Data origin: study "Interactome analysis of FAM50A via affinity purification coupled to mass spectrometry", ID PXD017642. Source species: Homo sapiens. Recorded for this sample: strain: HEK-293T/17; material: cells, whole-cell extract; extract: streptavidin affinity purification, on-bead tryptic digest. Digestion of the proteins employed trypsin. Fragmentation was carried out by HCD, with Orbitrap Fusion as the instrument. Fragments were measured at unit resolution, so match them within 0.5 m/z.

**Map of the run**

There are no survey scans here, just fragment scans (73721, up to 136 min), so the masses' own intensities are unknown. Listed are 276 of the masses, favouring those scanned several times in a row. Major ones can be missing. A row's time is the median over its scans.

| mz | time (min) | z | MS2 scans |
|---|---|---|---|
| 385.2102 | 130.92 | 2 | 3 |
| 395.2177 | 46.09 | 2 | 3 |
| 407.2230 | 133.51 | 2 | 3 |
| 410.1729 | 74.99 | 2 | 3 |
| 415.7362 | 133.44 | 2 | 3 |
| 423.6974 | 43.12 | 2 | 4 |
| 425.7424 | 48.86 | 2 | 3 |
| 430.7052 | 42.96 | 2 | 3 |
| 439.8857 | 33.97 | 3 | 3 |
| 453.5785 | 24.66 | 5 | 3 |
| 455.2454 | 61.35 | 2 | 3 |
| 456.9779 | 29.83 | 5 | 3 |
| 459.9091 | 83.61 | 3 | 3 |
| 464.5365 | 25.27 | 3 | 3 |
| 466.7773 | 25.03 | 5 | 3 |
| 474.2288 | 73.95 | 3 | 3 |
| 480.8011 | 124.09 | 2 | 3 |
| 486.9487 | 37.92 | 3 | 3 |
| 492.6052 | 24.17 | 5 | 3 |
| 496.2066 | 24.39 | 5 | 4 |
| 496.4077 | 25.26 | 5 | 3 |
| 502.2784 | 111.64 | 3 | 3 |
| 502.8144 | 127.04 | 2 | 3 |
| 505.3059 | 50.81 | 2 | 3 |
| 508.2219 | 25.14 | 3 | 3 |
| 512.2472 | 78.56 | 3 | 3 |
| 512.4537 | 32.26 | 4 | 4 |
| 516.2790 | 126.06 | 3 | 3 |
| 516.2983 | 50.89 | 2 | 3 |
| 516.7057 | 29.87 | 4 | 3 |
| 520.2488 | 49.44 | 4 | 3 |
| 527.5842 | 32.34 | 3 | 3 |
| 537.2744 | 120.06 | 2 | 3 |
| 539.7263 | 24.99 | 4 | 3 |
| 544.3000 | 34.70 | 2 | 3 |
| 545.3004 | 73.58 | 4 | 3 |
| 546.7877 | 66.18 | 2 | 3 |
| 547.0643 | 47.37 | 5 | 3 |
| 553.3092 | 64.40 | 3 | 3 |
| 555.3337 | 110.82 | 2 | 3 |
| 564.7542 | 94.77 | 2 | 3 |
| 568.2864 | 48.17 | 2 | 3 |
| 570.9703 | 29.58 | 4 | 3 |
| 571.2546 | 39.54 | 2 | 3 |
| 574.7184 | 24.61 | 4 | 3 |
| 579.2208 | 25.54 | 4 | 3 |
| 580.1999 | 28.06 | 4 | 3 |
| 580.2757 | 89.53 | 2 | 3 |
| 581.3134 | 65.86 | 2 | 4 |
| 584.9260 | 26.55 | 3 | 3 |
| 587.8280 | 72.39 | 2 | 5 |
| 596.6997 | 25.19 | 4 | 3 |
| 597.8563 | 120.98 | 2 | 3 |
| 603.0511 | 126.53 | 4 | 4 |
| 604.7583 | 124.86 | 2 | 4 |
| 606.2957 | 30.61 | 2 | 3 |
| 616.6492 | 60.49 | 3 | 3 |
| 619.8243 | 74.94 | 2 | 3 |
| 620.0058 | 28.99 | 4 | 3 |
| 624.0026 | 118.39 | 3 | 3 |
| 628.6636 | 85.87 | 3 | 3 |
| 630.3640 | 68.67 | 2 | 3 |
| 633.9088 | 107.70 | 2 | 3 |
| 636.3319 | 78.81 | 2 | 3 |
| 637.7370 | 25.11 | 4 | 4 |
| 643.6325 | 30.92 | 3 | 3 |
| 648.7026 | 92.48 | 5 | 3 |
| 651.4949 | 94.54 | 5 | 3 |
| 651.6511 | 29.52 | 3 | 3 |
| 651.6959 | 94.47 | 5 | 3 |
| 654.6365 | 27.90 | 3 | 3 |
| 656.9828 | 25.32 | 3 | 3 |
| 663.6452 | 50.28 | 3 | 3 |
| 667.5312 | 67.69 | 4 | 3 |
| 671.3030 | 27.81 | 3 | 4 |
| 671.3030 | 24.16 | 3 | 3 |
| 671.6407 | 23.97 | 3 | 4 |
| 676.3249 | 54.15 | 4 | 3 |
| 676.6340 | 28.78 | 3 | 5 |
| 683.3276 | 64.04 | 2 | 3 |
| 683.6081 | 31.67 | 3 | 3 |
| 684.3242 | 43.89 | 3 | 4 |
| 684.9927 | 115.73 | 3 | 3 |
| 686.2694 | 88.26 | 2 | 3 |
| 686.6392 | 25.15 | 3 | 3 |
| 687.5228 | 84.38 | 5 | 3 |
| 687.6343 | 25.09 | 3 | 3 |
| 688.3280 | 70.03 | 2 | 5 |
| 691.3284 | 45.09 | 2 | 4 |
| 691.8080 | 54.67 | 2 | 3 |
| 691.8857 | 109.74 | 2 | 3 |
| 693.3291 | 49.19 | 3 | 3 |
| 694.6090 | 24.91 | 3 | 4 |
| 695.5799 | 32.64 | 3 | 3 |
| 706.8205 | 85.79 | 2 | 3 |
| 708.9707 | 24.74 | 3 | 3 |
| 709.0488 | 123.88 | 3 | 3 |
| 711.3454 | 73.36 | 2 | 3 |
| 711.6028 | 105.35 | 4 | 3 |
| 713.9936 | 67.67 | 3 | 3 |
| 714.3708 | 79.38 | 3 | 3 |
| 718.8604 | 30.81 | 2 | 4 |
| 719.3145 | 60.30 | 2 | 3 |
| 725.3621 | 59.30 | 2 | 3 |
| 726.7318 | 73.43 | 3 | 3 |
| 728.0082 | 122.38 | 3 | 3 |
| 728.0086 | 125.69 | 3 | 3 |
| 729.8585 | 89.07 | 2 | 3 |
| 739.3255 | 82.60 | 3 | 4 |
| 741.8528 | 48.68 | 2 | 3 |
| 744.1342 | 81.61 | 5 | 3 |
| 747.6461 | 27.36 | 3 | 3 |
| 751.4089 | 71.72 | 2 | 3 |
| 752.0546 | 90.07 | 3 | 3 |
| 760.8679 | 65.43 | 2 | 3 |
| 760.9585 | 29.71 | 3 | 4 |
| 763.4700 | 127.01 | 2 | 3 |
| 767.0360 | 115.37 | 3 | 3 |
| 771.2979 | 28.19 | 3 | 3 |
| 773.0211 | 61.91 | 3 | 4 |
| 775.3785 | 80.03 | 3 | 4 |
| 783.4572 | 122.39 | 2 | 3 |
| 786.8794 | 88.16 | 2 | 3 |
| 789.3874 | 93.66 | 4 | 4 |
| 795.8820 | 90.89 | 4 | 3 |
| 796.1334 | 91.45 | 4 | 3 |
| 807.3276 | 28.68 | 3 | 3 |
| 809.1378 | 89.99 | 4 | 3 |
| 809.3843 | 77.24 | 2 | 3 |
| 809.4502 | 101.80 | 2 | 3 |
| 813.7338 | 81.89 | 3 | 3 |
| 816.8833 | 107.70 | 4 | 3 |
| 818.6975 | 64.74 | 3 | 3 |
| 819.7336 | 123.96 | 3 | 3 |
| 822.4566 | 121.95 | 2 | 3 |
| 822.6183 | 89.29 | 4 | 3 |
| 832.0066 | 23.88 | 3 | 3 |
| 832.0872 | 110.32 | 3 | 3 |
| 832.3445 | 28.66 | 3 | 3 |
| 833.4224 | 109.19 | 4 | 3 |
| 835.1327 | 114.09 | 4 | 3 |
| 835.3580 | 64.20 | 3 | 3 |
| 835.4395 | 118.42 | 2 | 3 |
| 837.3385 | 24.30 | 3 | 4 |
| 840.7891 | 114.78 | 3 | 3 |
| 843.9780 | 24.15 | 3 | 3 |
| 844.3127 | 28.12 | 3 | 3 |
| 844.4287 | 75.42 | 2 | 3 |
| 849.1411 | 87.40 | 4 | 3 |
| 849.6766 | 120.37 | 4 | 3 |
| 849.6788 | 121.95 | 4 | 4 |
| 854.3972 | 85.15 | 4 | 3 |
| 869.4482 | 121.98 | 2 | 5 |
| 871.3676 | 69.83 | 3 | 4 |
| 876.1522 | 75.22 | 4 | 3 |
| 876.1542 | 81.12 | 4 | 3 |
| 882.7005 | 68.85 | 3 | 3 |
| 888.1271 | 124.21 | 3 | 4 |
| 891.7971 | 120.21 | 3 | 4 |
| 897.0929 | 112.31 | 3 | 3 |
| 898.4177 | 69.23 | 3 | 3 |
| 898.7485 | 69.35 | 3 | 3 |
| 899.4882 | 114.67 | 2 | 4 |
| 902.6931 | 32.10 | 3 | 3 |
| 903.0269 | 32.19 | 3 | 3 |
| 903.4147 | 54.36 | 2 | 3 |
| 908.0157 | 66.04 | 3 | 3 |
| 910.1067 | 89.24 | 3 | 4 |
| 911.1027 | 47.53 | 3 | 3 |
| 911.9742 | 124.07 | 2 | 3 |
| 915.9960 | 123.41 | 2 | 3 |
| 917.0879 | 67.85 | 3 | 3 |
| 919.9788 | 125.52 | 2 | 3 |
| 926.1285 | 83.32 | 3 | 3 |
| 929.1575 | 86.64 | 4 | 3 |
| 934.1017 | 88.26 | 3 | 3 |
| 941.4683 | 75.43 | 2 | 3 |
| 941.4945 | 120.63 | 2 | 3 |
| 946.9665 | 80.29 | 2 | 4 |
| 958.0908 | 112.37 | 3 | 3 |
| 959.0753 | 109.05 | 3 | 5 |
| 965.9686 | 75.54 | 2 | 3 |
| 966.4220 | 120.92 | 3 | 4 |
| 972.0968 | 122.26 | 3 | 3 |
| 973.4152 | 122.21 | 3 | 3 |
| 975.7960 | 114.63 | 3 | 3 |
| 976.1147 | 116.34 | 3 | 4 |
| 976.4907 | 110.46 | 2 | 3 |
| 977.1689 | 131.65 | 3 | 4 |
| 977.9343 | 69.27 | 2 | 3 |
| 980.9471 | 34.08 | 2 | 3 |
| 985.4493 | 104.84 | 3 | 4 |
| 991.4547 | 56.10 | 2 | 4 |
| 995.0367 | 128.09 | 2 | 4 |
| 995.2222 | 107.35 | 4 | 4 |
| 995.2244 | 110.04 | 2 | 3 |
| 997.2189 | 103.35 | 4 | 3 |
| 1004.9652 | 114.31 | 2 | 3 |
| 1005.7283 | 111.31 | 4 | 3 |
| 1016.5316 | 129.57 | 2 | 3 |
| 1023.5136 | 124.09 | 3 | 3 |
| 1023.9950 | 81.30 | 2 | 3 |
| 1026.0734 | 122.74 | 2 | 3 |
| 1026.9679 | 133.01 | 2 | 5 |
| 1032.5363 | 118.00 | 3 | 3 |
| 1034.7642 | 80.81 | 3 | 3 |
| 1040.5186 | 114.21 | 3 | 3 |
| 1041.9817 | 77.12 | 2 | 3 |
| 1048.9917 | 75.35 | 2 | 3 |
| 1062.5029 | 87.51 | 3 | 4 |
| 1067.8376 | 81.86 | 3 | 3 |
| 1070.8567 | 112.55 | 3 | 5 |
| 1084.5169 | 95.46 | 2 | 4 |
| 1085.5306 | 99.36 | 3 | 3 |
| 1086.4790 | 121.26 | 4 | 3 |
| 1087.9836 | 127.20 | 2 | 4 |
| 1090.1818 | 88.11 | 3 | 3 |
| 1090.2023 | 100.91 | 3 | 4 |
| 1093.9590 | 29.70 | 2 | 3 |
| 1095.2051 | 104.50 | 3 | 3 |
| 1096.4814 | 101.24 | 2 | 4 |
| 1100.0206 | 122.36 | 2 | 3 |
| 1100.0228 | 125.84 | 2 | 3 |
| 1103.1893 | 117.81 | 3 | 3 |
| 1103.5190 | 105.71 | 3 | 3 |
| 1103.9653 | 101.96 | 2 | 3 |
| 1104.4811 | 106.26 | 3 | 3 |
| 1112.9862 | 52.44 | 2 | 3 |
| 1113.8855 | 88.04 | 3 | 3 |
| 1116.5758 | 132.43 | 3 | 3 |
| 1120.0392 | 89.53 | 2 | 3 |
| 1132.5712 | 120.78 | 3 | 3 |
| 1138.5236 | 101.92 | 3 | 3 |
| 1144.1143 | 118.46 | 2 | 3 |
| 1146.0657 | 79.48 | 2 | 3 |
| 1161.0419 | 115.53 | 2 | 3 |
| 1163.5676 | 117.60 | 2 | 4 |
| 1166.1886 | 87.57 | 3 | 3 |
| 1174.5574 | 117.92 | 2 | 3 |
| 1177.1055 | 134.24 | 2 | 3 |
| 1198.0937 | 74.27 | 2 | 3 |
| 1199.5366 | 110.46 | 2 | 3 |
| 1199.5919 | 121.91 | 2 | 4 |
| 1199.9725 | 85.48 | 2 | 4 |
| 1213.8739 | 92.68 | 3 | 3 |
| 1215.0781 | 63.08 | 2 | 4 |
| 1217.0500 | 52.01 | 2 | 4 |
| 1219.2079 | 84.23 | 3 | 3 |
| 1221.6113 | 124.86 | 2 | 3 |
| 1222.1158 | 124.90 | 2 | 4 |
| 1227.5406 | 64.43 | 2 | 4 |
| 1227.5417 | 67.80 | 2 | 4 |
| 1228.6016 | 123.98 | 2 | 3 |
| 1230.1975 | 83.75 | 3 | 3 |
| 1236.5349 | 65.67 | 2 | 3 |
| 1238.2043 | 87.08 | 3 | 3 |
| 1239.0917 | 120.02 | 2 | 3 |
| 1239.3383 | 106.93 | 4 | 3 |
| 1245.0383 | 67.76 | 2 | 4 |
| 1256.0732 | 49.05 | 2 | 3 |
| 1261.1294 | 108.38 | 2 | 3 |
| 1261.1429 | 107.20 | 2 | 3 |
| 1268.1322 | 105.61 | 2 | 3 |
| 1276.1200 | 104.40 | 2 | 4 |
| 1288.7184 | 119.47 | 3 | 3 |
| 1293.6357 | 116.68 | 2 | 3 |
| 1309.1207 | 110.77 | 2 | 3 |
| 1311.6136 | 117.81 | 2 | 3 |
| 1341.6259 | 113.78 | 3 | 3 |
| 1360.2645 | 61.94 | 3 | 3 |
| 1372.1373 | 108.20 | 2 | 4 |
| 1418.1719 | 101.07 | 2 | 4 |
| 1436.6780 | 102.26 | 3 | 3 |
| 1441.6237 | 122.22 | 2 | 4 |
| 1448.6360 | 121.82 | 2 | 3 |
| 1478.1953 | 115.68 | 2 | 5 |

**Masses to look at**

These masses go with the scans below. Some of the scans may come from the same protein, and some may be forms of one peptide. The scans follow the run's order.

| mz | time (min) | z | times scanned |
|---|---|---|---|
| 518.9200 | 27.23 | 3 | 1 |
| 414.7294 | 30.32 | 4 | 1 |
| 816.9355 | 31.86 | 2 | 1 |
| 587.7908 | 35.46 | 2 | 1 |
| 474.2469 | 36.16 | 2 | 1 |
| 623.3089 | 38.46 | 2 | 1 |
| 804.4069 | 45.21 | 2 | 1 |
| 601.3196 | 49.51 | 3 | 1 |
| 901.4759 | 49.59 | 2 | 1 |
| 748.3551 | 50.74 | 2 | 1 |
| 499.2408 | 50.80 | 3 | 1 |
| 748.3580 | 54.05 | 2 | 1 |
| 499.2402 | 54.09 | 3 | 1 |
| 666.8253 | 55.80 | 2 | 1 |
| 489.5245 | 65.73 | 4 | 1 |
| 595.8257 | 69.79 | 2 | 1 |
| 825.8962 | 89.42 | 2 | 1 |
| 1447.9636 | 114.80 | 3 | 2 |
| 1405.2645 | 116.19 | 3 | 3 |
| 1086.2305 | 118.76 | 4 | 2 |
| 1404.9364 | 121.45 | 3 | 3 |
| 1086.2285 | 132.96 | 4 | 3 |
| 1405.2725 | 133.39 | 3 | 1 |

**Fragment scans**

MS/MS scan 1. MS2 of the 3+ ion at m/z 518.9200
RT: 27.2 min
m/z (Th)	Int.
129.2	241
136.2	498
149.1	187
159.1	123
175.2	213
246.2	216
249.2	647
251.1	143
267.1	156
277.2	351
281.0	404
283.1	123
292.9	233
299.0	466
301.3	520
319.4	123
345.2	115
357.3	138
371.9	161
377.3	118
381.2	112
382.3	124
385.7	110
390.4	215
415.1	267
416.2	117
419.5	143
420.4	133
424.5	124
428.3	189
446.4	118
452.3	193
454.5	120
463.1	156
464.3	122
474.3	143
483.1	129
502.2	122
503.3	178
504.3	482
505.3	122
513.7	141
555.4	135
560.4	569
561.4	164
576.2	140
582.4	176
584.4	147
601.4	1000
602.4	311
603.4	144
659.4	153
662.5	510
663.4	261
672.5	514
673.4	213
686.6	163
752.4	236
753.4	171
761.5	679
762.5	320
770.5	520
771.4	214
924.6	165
Match: SNIHCNTIAPNAGSR [highly likely]
Source protein: Peroxisomal multifunctional enzyme type 2 (HSD17B4, P51659)
Explained peaks: y1 at 175.2, y6(2+) or y3-18 at 301.3, y3 at 319.4, y4 at 390.4, b4 at 452.3, y5 at 504.3, y5 13C at 505.3, b5 at 555.4, y6-17 at 584.4, y6 at 601.4, y6 13C at 602.4, y7 at 672.5, y7 13C at 673.4, b7-18 at 752.4, b7 at 770.5, b7 13C at 771.4

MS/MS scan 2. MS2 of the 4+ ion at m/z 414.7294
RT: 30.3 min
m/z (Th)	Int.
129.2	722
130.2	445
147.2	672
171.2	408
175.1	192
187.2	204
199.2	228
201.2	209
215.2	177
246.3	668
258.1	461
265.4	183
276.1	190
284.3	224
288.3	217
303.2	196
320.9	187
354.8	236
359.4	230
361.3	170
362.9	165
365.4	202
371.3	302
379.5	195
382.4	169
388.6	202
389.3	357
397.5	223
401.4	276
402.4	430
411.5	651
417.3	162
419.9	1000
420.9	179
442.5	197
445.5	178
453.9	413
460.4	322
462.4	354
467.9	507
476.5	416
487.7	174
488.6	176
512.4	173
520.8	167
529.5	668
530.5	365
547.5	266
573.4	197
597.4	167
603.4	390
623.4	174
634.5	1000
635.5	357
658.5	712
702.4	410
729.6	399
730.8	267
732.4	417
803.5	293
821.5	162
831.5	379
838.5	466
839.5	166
Match: LKHEDTNLASSTIVK [almost certain]
Source protein: Beta-arrestin-2 (ARRB2, P32121)
Explained peaks: y1-18 at 129.2, y1 at 147.2, y2 at 246.3, y3 at 359.4, b3-18 at 361.3, b6(2+) at 362.9, b3 at 379.5, b7(2+) at 419.9, y4-18 at 442.5, y4 at 460.4, b8(2+) at 476.5, y5 at 547.5, b5 at 623.4, y6 at 634.5, y6 13C at 635.5, b7 at 838.5, b7 13C at 839.5

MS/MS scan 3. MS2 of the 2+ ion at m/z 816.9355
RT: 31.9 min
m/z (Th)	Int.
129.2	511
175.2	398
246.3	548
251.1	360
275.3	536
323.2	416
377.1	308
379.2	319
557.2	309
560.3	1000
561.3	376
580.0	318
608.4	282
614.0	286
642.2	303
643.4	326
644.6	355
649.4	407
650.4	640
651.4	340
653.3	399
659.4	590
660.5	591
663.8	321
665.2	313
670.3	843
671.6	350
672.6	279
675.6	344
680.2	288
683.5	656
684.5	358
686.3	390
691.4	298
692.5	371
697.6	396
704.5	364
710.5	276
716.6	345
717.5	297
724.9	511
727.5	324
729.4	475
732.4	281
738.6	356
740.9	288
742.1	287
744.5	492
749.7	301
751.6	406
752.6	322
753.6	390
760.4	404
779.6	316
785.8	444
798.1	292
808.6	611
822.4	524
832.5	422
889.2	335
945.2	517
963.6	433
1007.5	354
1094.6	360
Match: IAEENIMKSNIDKK [almost certain]
Source protein: Protein FAM50A (FAM50A, Q14320)
Explained peaks: y2 at 275.3, b5 at 557.2, b6-17 at 653.3, y11(2+) at 660.5, b6 at 670.3, b12(2+) at 680.2, y6 at 704.5, y12(2+) at 724.9, y13(2+) at 760.4, y7 at 832.5, y8 at 963.6

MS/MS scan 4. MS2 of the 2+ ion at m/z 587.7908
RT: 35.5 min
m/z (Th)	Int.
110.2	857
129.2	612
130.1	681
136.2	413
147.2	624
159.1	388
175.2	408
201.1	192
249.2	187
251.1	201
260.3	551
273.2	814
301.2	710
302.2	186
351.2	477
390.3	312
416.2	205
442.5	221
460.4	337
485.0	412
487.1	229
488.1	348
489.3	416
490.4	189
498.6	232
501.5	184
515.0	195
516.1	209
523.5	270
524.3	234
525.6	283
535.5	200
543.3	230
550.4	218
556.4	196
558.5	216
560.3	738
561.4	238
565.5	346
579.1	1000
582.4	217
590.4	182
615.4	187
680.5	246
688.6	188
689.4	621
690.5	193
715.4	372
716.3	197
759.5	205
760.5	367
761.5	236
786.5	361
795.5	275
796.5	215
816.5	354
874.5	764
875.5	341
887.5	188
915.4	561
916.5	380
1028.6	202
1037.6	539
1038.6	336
Match: HYDAVEAELK [almost certain]
Source protein: Protein FAM50A (FAM50A, Q14320) (or a close relative)
Explained peaks: y1-18 at 129.2, immonium Y at 136.2, y1 at 147.2, y2 at 260.3, a2 at 273.2, b2 at 301.2, b3 at 416.2, y4 at 460.4, b4 at 487.1, prec-18(2+) at 579.1, y6 at 688.6, b6 at 715.4, b6 13C at 716.3, y7 at 759.5, b7 at 786.5, y8 at 874.5, y8 13C at 875.5, b8 at 915.4, b8 13C at 916.5, b9 at 1028.6, y9 at 1037.6, y9 13C at 1038.6

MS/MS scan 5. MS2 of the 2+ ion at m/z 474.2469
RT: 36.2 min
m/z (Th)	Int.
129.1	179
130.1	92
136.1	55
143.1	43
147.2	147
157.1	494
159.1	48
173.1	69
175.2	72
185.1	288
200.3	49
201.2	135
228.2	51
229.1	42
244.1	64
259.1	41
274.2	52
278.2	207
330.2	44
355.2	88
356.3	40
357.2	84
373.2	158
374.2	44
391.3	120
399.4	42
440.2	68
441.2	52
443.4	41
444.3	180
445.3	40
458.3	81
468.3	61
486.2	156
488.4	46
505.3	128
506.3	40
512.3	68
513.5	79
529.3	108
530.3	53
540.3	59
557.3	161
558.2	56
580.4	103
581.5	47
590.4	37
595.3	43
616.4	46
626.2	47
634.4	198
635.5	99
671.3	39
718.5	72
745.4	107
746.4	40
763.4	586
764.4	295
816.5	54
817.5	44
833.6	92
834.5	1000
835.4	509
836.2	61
Against scan 3, the neutral mass is about 685.38 Da lighter. Shared peaks include that scan's b5. Shifted by that mass: scan 3's y7 to 147.2 (y1 here), y8 to 278.2 (y2 here).
Match: IAEENIMK [almost certain]
Source protein: Protein FAM50A (FAM50A, Q14320)
Explained peaks: y1-18 at 129.1, y1 at 147.2, a2 at 157.1, b2 at 185.1, y2 at 278.2, y3-18 or y6-18(2+) at 373.2, y3 at 391.3, y4 at 505.3, y4 13C at 506.3, b5-17 at 540.3, b5 at 557.3, b5 13C at 558.2, y5-18 at 616.4, y5 at 634.4, y5 13C at 635.5, y6-18 at 745.4, y6 at 763.4, y6 13C at 764.4, y7-18 at 816.5, y7 at 834.5, y7 13C at 835.4

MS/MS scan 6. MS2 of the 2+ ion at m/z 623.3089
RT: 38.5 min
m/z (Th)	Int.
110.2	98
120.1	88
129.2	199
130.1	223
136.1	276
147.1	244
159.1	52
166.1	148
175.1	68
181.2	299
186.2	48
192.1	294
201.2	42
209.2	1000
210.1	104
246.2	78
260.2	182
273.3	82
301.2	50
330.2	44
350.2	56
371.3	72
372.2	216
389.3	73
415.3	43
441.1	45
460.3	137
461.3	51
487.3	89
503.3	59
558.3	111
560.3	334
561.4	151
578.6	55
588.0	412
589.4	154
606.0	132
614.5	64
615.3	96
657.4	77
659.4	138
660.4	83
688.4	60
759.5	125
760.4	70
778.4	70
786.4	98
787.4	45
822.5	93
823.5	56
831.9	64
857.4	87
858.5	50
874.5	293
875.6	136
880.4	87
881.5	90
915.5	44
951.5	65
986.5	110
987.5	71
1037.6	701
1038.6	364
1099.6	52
Compared with scan 4, the neutral mass is about 71.04 Da heavier. Recurring here: that scan's y1, y2, y4, y6, y7, y8 and y9. Moved by the same mass: scan 4's b2 to 372.2 (b3 here), b3 to 487.3 (b4 here), b4 to 558.3 (b5 here), b6 to 786.4 (b7 here), b7 to 857.4 (b8 here).
Match: AHYDAVEAELK [almost certain]
Source protein: Protein FAM50A (FAM50A, Q14320) (or a close relative)
Explained peaks: immonium H at 110.2, y1-18 at 129.2, y1-17 at 130.1, immonium Y at 136.1, y1 at 147.1, a2 at 181.2, b2-17 at 192.1, b2 at 209.2, y2 at 260.2, b3 at 372.2, y3 at 389.3, y4 at 460.3, y4 13C at 461.3, b4 at 487.3, b5 at 558.3, y10(2+) at 588.0, y5 at 589.4, prec-18(2+) at 614.5, b6 at 657.4, y6 at 688.4, y7 at 759.5, y7 13C at 760.4, b7 at 786.4, b7 13C at 787.4, b8 at 857.4, b8 13C at 858.5, y8 at 874.5, y8 13C at 875.6, b9 at 986.5, b9 13C at 987.5, y9 at 1037.6, y9 13C at 1038.6, b10 at 1099.6

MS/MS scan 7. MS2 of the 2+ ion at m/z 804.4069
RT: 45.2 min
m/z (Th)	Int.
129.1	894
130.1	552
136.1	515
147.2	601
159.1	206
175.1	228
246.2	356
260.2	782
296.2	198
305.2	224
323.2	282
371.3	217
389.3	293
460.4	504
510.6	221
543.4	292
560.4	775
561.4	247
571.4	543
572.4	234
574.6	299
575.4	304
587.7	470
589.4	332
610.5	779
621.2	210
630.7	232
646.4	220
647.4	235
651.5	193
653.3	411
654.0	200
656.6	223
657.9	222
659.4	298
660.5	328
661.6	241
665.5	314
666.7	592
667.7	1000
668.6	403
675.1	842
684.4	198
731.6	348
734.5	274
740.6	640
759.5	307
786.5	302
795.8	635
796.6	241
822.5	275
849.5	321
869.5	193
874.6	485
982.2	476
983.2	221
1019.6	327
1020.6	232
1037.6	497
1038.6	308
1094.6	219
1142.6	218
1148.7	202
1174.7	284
Compared with scan 6, the neutral mass is about 362.20 Da heavier. Recurring here: that scan's y1, y2, y3, y4, y5, y7, y8 and y9. Moved by the same mass: that scan's b2 to 571.4 (b5 here), b3 to 734.5 (b6 here), b4 to 849.5 (b7 here), b6 to 1019.6 (b9 here), b7 to 1148.7 (b10 here).
Match: KFSAHYDAVEAELK [almost certain]
Source protein: Protein FAM50A (FAM50A, Q14320)
Explained peaks: y1-18 at 129.1, immonium Y at 136.1, y1 at 147.2, y2 at 260.2, y3-18 or y7-18(2+) at 371.3, y3 at 389.3, y4 at 460.4, b9(2+) or y9-18(2+) at 510.6, a5 at 543.4, b5 at 571.4, y5 at 589.4, b11(2+) at 610.5, y12-18(2+) at 657.9, b12(2+) at 675.1, b13(2+) or y13-18(2+) at 731.6, b6 at 734.5, y13(2+) at 740.6, y7 at 759.5, prec-18(2+) at 795.8, b7 at 849.5, y8 at 874.6, b9 at 1019.6, y9 at 1037.6, y9 13C at 1038.6, b10 at 1148.7, y10 at 1174.7

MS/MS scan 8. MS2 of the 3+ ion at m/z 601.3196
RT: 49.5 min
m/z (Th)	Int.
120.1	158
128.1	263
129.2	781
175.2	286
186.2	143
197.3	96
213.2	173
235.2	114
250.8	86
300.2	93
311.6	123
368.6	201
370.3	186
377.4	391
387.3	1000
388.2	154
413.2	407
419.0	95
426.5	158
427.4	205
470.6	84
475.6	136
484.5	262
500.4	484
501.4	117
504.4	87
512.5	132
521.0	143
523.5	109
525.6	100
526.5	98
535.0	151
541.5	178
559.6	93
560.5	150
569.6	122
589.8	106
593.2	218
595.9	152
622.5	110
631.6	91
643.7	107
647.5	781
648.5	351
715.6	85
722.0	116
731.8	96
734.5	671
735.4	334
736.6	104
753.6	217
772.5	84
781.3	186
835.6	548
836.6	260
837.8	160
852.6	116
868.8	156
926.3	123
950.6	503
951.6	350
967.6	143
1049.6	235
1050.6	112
Match: KLGKNPDVDTSFLPDR [almost certain]
Source protein: Protein FAM50A (FAM50A, Q14320)
Explained peaks: immonium F at 120.1, y1 at 175.2, y4(2+) at 250.8, y3-17 at 370.3, b7(2+) at 377.4, y3 at 387.3, y3 13C at 388.2, b4 at 427.4, b9(2+) at 484.5, y4 at 500.4, y4 13C at 501.4, b5-18 at 523.5, y9(2+) at 525.6, b10(2+) at 535.0, b5 at 541.5, y11(2+) at 631.6, y5 at 647.5, y5 13C at 648.5, y6 at 734.5, y6 13C at 735.4, b7 at 753.6, y14(2+) at 781.3, y7 at 835.6, y7 13C at 836.6, b8 at 852.6, y8 at 950.6, y8 13C at 951.6, b9 at 967.6, y9 at 1049.6, y9 13C at 1050.6

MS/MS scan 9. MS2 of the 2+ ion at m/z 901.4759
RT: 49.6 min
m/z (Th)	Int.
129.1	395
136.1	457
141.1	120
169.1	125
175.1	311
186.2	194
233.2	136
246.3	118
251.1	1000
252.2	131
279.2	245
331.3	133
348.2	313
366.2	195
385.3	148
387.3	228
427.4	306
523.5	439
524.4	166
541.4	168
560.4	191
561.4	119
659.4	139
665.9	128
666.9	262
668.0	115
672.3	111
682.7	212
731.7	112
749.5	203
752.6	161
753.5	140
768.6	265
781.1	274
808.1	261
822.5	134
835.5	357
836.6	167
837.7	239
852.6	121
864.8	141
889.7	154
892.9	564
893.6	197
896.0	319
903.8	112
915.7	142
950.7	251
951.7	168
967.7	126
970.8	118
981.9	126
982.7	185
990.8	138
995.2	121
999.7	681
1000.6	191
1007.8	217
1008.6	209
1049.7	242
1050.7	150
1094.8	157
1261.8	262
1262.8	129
The same neutral mass as scan 8, at another charge and at about the same time. Recurring here: that scan's b7, b8, b9, y1, y3, y7, y9 and y14(2+).
Match: KLGKNPDVDTSFLPDR [almost certain]
Source protein: Protein FAM50A (FAM50A, Q14320)
Explained peaks: y1 at 175.1, y3 at 387.3, b4 at 427.4, b5-18 at 523.5, b5 at 541.4, y13(2+) at 752.6, b7 at 753.5, y14(2+) at 781.1, y7 at 835.5, y7 13C at 836.6, y15(2+) at 837.7, b8 at 852.6, prec-18(2+) at 892.9, b9 at 967.7, y9 at 1049.7, y11 at 1261.8, y11 13C at 1262.8

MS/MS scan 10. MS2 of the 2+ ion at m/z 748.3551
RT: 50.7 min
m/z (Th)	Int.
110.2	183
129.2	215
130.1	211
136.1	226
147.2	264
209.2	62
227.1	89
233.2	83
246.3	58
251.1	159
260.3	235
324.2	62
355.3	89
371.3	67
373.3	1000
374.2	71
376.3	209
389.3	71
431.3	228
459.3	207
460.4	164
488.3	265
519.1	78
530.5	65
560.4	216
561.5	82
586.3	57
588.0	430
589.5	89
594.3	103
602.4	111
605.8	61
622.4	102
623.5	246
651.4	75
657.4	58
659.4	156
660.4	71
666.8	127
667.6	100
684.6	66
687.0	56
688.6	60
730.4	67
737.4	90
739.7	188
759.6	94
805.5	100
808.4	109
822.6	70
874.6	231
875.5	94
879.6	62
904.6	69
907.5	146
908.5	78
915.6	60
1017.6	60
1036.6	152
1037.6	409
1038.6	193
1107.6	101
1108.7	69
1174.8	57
Match: no confident match

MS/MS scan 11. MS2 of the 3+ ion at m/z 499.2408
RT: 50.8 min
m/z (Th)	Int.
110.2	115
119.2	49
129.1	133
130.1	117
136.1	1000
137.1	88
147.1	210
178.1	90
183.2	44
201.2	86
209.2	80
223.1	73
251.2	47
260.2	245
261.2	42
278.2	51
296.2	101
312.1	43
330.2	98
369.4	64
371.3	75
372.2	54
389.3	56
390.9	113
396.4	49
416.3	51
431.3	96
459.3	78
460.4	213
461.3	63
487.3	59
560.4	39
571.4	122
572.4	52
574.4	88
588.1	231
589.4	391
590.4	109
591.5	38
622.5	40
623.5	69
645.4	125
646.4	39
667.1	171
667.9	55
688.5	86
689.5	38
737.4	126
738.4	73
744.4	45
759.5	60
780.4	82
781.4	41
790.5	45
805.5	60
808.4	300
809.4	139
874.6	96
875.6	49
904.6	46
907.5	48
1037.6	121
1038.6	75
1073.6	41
Match: unassigned

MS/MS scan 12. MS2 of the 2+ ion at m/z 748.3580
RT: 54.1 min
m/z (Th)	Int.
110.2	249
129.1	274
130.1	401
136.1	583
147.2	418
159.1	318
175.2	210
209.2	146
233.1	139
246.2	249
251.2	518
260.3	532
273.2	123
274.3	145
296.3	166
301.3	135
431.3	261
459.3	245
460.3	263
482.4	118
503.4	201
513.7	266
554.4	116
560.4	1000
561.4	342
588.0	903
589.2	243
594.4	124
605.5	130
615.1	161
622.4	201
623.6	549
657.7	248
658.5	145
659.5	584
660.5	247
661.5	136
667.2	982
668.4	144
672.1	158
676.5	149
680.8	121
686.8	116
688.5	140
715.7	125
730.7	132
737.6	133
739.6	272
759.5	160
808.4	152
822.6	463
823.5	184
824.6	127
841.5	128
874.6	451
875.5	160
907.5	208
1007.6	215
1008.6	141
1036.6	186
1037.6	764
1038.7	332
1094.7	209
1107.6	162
Match: no reliable match

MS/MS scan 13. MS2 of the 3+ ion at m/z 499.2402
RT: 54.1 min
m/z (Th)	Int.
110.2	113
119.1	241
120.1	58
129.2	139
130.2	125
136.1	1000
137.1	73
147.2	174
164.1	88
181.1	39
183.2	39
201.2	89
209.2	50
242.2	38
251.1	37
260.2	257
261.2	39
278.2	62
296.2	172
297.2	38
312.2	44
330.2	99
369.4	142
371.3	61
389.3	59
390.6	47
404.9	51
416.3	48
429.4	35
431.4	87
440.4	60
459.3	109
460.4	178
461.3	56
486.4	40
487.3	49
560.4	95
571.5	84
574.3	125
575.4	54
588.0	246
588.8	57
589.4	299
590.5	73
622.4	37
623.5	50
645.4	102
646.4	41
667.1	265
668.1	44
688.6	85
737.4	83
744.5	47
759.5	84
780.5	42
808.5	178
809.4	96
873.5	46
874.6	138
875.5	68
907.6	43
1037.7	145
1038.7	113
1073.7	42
Match: no confident match

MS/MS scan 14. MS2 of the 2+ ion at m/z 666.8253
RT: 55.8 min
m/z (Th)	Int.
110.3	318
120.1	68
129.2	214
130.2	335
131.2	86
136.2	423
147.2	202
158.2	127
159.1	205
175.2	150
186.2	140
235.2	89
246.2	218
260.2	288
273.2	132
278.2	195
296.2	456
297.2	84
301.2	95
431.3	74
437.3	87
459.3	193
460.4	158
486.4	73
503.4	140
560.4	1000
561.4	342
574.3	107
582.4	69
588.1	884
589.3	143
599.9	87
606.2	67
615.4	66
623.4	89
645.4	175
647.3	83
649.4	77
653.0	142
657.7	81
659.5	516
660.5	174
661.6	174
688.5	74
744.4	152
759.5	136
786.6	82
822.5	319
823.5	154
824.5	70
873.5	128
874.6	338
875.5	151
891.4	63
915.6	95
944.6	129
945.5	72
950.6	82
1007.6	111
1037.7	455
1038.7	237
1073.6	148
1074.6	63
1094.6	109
Against scan 6, the neutral mass is about 87.03 Da heavier. Recurring here: scan 6's y2, y4, y5, y6, y7, y8, y9 and y10(2+). Moved by the same mass: scan 6's b2 to 296.2 (b3 here), b3 to 459.3 (b4 here), b4 to 574.3 (b5 here), b5 to 645.4 (b6 here), b6 to 744.4 (b7 here).
Match: SAHYDAVEAELK [almost certain]
Source protein: Protein FAM50A (FAM50A, Q14320) (or a close relative)
Explained peaks: immonium H at 110.3, y1-18 at 129.2, y1-17 at 130.2, immonium Y at 136.2, y1 at 147.2, b2 at 159.1, y2 at 260.2, b3-18 at 278.2, b3 at 296.2, a4 at 431.3, b4 at 459.3, y4 at 460.4, b5 at 574.3, y10(2+) at 588.1, y5 at 589.3, y11(2+) at 623.4, b6 at 645.4, y6 at 688.5, b7 at 744.4, y7 at 759.5, b8 at 873.5, y8 at 874.6, y8 13C at 875.5, b9 at 944.6, b9 13C at 945.5, y9 at 1037.7, y9 13C at 1038.7, b10 at 1073.6, b10 13C at 1074.6

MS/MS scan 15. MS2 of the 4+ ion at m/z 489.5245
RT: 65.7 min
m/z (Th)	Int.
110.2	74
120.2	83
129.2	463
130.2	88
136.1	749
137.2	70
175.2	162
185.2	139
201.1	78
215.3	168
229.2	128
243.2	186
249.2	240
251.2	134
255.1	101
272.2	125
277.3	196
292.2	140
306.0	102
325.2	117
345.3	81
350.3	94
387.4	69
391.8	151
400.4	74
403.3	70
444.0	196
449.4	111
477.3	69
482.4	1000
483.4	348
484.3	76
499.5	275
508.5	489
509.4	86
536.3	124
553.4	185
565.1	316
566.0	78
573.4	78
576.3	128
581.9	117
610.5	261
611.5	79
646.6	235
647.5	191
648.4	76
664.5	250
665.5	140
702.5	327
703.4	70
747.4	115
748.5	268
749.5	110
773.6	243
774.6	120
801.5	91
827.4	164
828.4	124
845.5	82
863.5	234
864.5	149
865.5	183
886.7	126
Match: VLHGEQYLELYKPLPR [almost certain]
Source protein: Peroxisomal multifunctional enzyme type 2 (HSD17B4, P51659)
Explained peaks: immonium H at 110.2, immonium Y at 136.1, y1 at 175.2, a2 at 185.2, y2 at 272.2, y5(2+) at 306.0, b3 at 350.3, y6(2+) at 387.4, y7(2+) at 444.0, y4 at 482.4, y4 13C at 483.4, y8(2+) at 508.5, b5 or y13(3+) at 536.3, y9(2+) at 565.1, y5 at 610.5, y5 13C at 611.5, y10(2+) at 646.6, b6 at 664.5, b6 13C at 665.5, y6 at 773.6, y6 13C at 774.6, b7 at 827.4, y7 at 886.7

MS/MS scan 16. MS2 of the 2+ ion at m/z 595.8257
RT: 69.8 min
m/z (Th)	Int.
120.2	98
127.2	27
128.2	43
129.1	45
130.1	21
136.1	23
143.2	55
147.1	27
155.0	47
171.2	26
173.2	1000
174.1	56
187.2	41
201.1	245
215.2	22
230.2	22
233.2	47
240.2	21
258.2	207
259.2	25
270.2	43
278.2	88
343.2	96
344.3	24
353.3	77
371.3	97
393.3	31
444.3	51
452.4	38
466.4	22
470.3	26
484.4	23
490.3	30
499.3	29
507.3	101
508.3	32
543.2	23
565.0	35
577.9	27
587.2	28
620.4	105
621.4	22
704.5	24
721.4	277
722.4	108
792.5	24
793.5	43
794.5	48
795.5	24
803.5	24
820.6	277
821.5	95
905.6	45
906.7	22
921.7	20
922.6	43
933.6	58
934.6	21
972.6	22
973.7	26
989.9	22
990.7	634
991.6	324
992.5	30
Match: TVGLVTLNDMK [almost certain]
Source protein: Protein FAM50A (FAM50A, Q14320) (or a close relative)
Explained peaks: y1 at 147.1, a2 at 173.2, b2 at 201.1, a3 at 230.2, b3-18 at 240.2, b3 at 258.2, y2 at 278.2, a4 at 343.2, b4-18 at 353.3, b4 at 371.3, y3 at 393.3, b5-18 at 452.4, y4-17 at 490.3, y4 at 507.3, y4 13C at 508.3, y5 at 620.4, y5 13C at 621.4, y6-17 at 704.5, y6 at 721.4, y6 13C at 722.4, y7-17 at 803.5, y7 at 820.6, y7 13C at 821.5, y8 at 933.6, y8 13C at 934.6, y9-18 at 972.6, y9-17 at 973.7, y9 at 990.7, y9 13C at 991.6

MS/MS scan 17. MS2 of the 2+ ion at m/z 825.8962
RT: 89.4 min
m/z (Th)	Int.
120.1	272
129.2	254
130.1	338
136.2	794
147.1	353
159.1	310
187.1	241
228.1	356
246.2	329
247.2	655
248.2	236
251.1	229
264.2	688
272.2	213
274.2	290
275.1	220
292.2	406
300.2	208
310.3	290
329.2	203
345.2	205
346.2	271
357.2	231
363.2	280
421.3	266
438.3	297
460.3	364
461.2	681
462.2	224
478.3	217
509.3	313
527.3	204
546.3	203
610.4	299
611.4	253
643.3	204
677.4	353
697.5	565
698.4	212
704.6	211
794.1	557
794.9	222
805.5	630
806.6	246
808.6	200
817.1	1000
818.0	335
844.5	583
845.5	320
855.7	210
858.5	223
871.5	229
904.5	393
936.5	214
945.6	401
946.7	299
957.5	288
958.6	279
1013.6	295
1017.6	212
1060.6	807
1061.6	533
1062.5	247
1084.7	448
Match: QYADICLFSTAQYK [highly likely]
Source protein: Beta-arrestin-2 (ARRB2, P32121)
Explained peaks: immonium F at 120.1, y1-18 at 129.2, immonium Y at 136.2, y1 at 147.1, a2 at 264.2, b2-18 at 274.2, b2 at 292.2, y2 at 310.3, b3-18 at 345.2, b3-17 at 346.2, b3 at 363.2, y3-17 at 421.3, y3 at 438.3, b4-18 at 460.3, b4-17 at 461.2, b4-17 13C at 462.2, b4 at 478.3, y4 at 509.3, y5 at 610.4, b6-17 at 677.4, y6 at 697.5, y6 13C at 698.4, prec-18(2+) at 817.1, y7 at 844.5, y7 13C at 845.5, b8-18 at 936.5, y8 at 957.5, a9 at 1013.6, y9 at 1060.6, y9 13C at 1061.6

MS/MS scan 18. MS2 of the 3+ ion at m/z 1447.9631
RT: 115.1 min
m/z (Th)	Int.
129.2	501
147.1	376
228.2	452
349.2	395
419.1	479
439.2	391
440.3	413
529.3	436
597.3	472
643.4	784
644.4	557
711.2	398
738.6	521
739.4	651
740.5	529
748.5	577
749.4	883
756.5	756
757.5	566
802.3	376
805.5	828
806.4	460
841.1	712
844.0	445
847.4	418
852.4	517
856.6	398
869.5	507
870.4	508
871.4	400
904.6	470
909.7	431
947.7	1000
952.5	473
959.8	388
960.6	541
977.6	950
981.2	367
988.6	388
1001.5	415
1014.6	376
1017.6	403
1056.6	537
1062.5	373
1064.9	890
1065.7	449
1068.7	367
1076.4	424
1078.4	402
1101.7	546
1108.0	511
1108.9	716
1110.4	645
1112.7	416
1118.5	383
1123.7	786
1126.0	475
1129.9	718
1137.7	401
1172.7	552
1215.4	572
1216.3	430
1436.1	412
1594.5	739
Match: KISSLSFTLEEEEEGGEEEEEAAMYEEEMER[Deamidated]EEITTK [less likely]
Source protein: Protein FAM50A (FAM50A, Q14320), if the peptide is right
Explained peaks: y1-18 at 129.2, y1 at 147.1, y3 at 349.2, b5 at 529.3, b9 at 977.6, b19(2+) at 1062.5, y18(2+) at 1110.4, y9 at 1137.7

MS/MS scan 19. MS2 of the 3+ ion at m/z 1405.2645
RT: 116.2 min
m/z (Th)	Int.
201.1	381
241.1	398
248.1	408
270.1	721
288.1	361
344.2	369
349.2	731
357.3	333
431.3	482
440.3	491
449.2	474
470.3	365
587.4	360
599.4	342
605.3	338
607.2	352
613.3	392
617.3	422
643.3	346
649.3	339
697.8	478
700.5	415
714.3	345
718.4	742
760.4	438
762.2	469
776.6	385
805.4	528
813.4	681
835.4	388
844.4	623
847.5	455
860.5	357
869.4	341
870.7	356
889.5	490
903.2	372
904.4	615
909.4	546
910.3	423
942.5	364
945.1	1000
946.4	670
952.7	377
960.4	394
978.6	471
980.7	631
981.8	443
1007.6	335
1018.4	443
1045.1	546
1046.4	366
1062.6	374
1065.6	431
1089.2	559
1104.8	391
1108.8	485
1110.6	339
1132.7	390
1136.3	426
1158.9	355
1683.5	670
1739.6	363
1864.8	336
Match: ISSLSFTLEEEEEGGEEEEEAAMYEEEMEREEITTK selected as M+1 [less likely]
Source protein: Protein FAM50A (FAM50A, Q14320), if the peptide is right
Explained peaks: b2 at 201.1, y2 at 248.1, b3 at 288.1, y3 at 349.2, y21(3+) or b16(2+) at 869.4, y15(2+) at 945.1, b9 at 978.6, y17(2+) at 1045.1, y9 at 1136.3, y29(2+) at 1739.6

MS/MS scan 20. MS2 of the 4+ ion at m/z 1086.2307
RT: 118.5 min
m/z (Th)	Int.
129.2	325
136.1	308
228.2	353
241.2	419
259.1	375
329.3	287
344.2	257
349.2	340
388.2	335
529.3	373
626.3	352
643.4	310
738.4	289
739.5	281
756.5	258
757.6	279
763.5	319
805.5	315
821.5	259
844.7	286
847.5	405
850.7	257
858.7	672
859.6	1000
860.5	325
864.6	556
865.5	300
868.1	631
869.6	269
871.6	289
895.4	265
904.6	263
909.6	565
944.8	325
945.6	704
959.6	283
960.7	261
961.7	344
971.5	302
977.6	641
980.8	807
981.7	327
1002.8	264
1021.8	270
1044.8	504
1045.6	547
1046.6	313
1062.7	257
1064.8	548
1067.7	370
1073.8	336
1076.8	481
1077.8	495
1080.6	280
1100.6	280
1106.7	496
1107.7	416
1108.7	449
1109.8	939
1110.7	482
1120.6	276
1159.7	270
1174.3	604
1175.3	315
Match: KISSLSFTLEEEEEGGEEEEEAAMYEEEMEREEITTK selected as M+1 [less likely]
Source protein: Protein FAM50A (FAM50A, Q14320), if the peptide is right
Explained peaks: y1-18 at 129.2, immonium Y at 136.1, b3 at 329.3, y3 at 349.2, b5 at 529.3, b7 at 763.5, b8 at 864.6, b8 13C at 865.5, y14(2+) at 909.6, b9-18 at 959.6, b9 at 977.6, b19(2+) at 1062.7, y18-18(2+) at 1100.6, b10 at 1106.7, b10 13C at 1107.7, y18(2+) at 1109.8, y19(2+) at 1174.3

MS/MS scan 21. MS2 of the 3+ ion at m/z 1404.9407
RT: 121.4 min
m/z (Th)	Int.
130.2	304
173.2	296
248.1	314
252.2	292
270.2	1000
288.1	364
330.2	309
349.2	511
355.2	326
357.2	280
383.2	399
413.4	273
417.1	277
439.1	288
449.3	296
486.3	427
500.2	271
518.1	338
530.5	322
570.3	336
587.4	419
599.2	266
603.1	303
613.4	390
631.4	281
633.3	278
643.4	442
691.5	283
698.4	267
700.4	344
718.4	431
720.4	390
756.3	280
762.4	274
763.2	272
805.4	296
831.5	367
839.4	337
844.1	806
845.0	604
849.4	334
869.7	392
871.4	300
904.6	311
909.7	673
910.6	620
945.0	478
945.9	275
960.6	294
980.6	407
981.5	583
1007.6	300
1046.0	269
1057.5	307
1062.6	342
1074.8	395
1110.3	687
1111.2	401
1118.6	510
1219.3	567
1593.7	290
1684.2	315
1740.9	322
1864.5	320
Match: ISSLSFTLEEEEEGGEEEEEAAMYEEEMEREEITTK [highly likely]
Source protein: Protein FAM50A (FAM50A, Q14320)
Explained peaks: a2 at 173.2, y2 at 248.1, b3 at 288.1, y3 at 349.2, b4-18 at 383.2, y7(2+) at 439.1, y10(2+) at 633.3, b7-18 at 718.4, y6 at 720.4, y12(2+) at 762.4, y13(2+) at 844.1, b8 at 849.4, y14(2+) at 909.7, y15(2+) at 945.0, b9-18 at 960.6, y16(2+) at 980.6, b20-18(2+) or y9-18 at 1118.6

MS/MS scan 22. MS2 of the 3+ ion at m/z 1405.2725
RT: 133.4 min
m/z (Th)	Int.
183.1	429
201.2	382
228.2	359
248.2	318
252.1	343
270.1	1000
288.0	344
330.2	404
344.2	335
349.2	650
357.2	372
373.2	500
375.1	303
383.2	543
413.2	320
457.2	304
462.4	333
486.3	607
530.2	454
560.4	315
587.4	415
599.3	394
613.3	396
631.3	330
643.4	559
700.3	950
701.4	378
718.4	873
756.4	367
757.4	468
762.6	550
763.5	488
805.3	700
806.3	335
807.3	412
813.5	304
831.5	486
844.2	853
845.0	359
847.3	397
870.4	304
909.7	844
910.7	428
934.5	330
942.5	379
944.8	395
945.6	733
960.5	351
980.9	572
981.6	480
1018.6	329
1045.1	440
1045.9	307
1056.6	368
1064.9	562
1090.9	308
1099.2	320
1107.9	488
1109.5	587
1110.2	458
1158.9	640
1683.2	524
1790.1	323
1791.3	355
Match: ISSLSFTLEEEEEGGEEEEEAAMYEEEMEREEITTK selected as M+1 [less likely]
Source protein: Protein FAM50A (FAM50A, Q14320), if the peptide is right
Explained peaks: b2 at 201.2, y2 at 248.2, b3 at 288.0, y3 at 349.2, y4 at 462.4, y17(2+) at 1045.1, y18(2+) at 1109.5, y30(2+) at 1790.1

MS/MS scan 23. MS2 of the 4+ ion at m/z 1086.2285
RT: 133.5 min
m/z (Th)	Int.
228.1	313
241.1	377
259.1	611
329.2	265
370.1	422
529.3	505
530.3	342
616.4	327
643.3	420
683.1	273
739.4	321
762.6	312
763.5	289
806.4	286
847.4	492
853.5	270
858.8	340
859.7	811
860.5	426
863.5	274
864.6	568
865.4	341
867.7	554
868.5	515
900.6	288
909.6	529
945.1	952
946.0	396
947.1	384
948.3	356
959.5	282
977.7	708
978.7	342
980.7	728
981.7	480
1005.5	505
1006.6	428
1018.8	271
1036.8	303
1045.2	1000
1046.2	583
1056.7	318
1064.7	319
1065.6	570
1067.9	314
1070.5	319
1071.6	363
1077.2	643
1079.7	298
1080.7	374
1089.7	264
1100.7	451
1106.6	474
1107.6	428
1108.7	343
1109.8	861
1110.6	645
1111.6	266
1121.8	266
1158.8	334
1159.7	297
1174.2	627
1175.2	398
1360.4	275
Match: KISSLSFTLEEEEEGGEEEEEAAMYEEEMEREEITTK selected as M+1 [highly likely]
Source protein: Protein FAM50A (FAM50A, Q14320)
Explained peaks: b3 at 329.2, b5 at 529.3, b6 at 616.4, b12(2+) at 683.1, b8 at 864.6, b8 13C at 865.4, y14(2+) at 909.6, y15(2+) at 945.1, b9-18 at 959.5, b9 at 977.7, b9 13C at 978.7, y8 at 1005.5, b10-17 at 1089.7, b10 at 1106.6, y18(2+) at 1109.8, y19(2+) at 1174.2, y23(2+) at 1360.4

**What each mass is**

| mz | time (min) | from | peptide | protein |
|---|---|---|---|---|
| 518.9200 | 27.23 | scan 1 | SNIHCNTIAPNAGSR | HSD17B4 |
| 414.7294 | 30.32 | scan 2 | LKHEDTNLASSTIVK | ARRB2 |
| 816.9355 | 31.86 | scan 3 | IAEENIMKSNIDKK | FAM50A |
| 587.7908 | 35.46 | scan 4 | HYDAVEAELK | FAM50A (or a close relative) |
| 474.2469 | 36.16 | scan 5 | IAEENIMK | FAM50A |
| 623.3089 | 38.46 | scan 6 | AHYDAVEAELK | FAM50A (or a close relative) |
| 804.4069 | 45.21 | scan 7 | KFSAHYDAVEAELK | FAM50A |
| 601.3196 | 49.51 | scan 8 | KLGKNPDVDTSFLPDR | FAM50A |
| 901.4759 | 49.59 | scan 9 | KLGKNPDVDTSFLPDR | FAM50A |
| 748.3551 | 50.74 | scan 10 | no label | - |
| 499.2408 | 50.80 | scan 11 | no label | - |
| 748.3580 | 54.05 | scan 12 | no label | - |
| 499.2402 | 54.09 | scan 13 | no label | - |
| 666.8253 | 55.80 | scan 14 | SAHYDAVEAELK | FAM50A (or a close relative) |
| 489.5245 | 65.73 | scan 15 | VLHGEQYLELYKPLPR | HSD17B4 |
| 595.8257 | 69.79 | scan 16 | TVGLVTLNDMK | FAM50A (or a close relative) |
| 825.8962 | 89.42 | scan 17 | QYADICLFSTAQYK | ARRB2 |
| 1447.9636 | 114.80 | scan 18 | KISSLSFTLEEEEEGGEEEEEAAMYEEEMER[Deamidated]EEITTK (only a guess) | FAM50A, if the peptide is right |
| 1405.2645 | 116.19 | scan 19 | ISSLSFTLEEEEEGGEEEEEAAMYEEEMEREEITTK selected as M+1 (only a guess) | FAM50A, if the peptide is right |
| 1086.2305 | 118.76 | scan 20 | KISSLSFTLEEEEEGGEEEEEAAMYEEEMEREEITTK selected as M+1 (only a guess) | FAM50A, if the peptide is right |
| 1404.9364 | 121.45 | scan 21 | ISSLSFTLEEEEEGGEEEEEAAMYEEEMEREEITTK | FAM50A |
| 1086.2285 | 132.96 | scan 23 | KISSLSFTLEEEEEGGEEEEEAAMYEEEMEREEITTK selected as M+1 | FAM50A |
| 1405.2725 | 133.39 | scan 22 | ISSLSFTLEEEEEGGEEEEEAAMYEEEMEREEITTK selected as M+1 (only a guess) | FAM50A, if the peptide is right |

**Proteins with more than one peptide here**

- Scans 1 and 15: 2 peptides of Peroxisomal multifunctional enzyme type 2 (HSD17B4, P51659). These scans cover residues 185-199 and 404-419 of its 736 residues.
- Scans 2 and 17: 2 peptides of Beta-arrestin-2 (ARRB2, P32121). These scans cover residues 238-251 and 294-308 of its 409 residues.
- Scans 3, 4, 5, 6, 7, 8, 9, 14, 16, 21 and 23: 10 peptides of Protein FAM50A (FAM50A, Q14320). These scans cover residues 35-61, 64-74, 116-152 and 155-170 of its 339 residues. 4 of the peptides could also come from a close relative. Scans 18, 19, 20 and 22 may belong here too.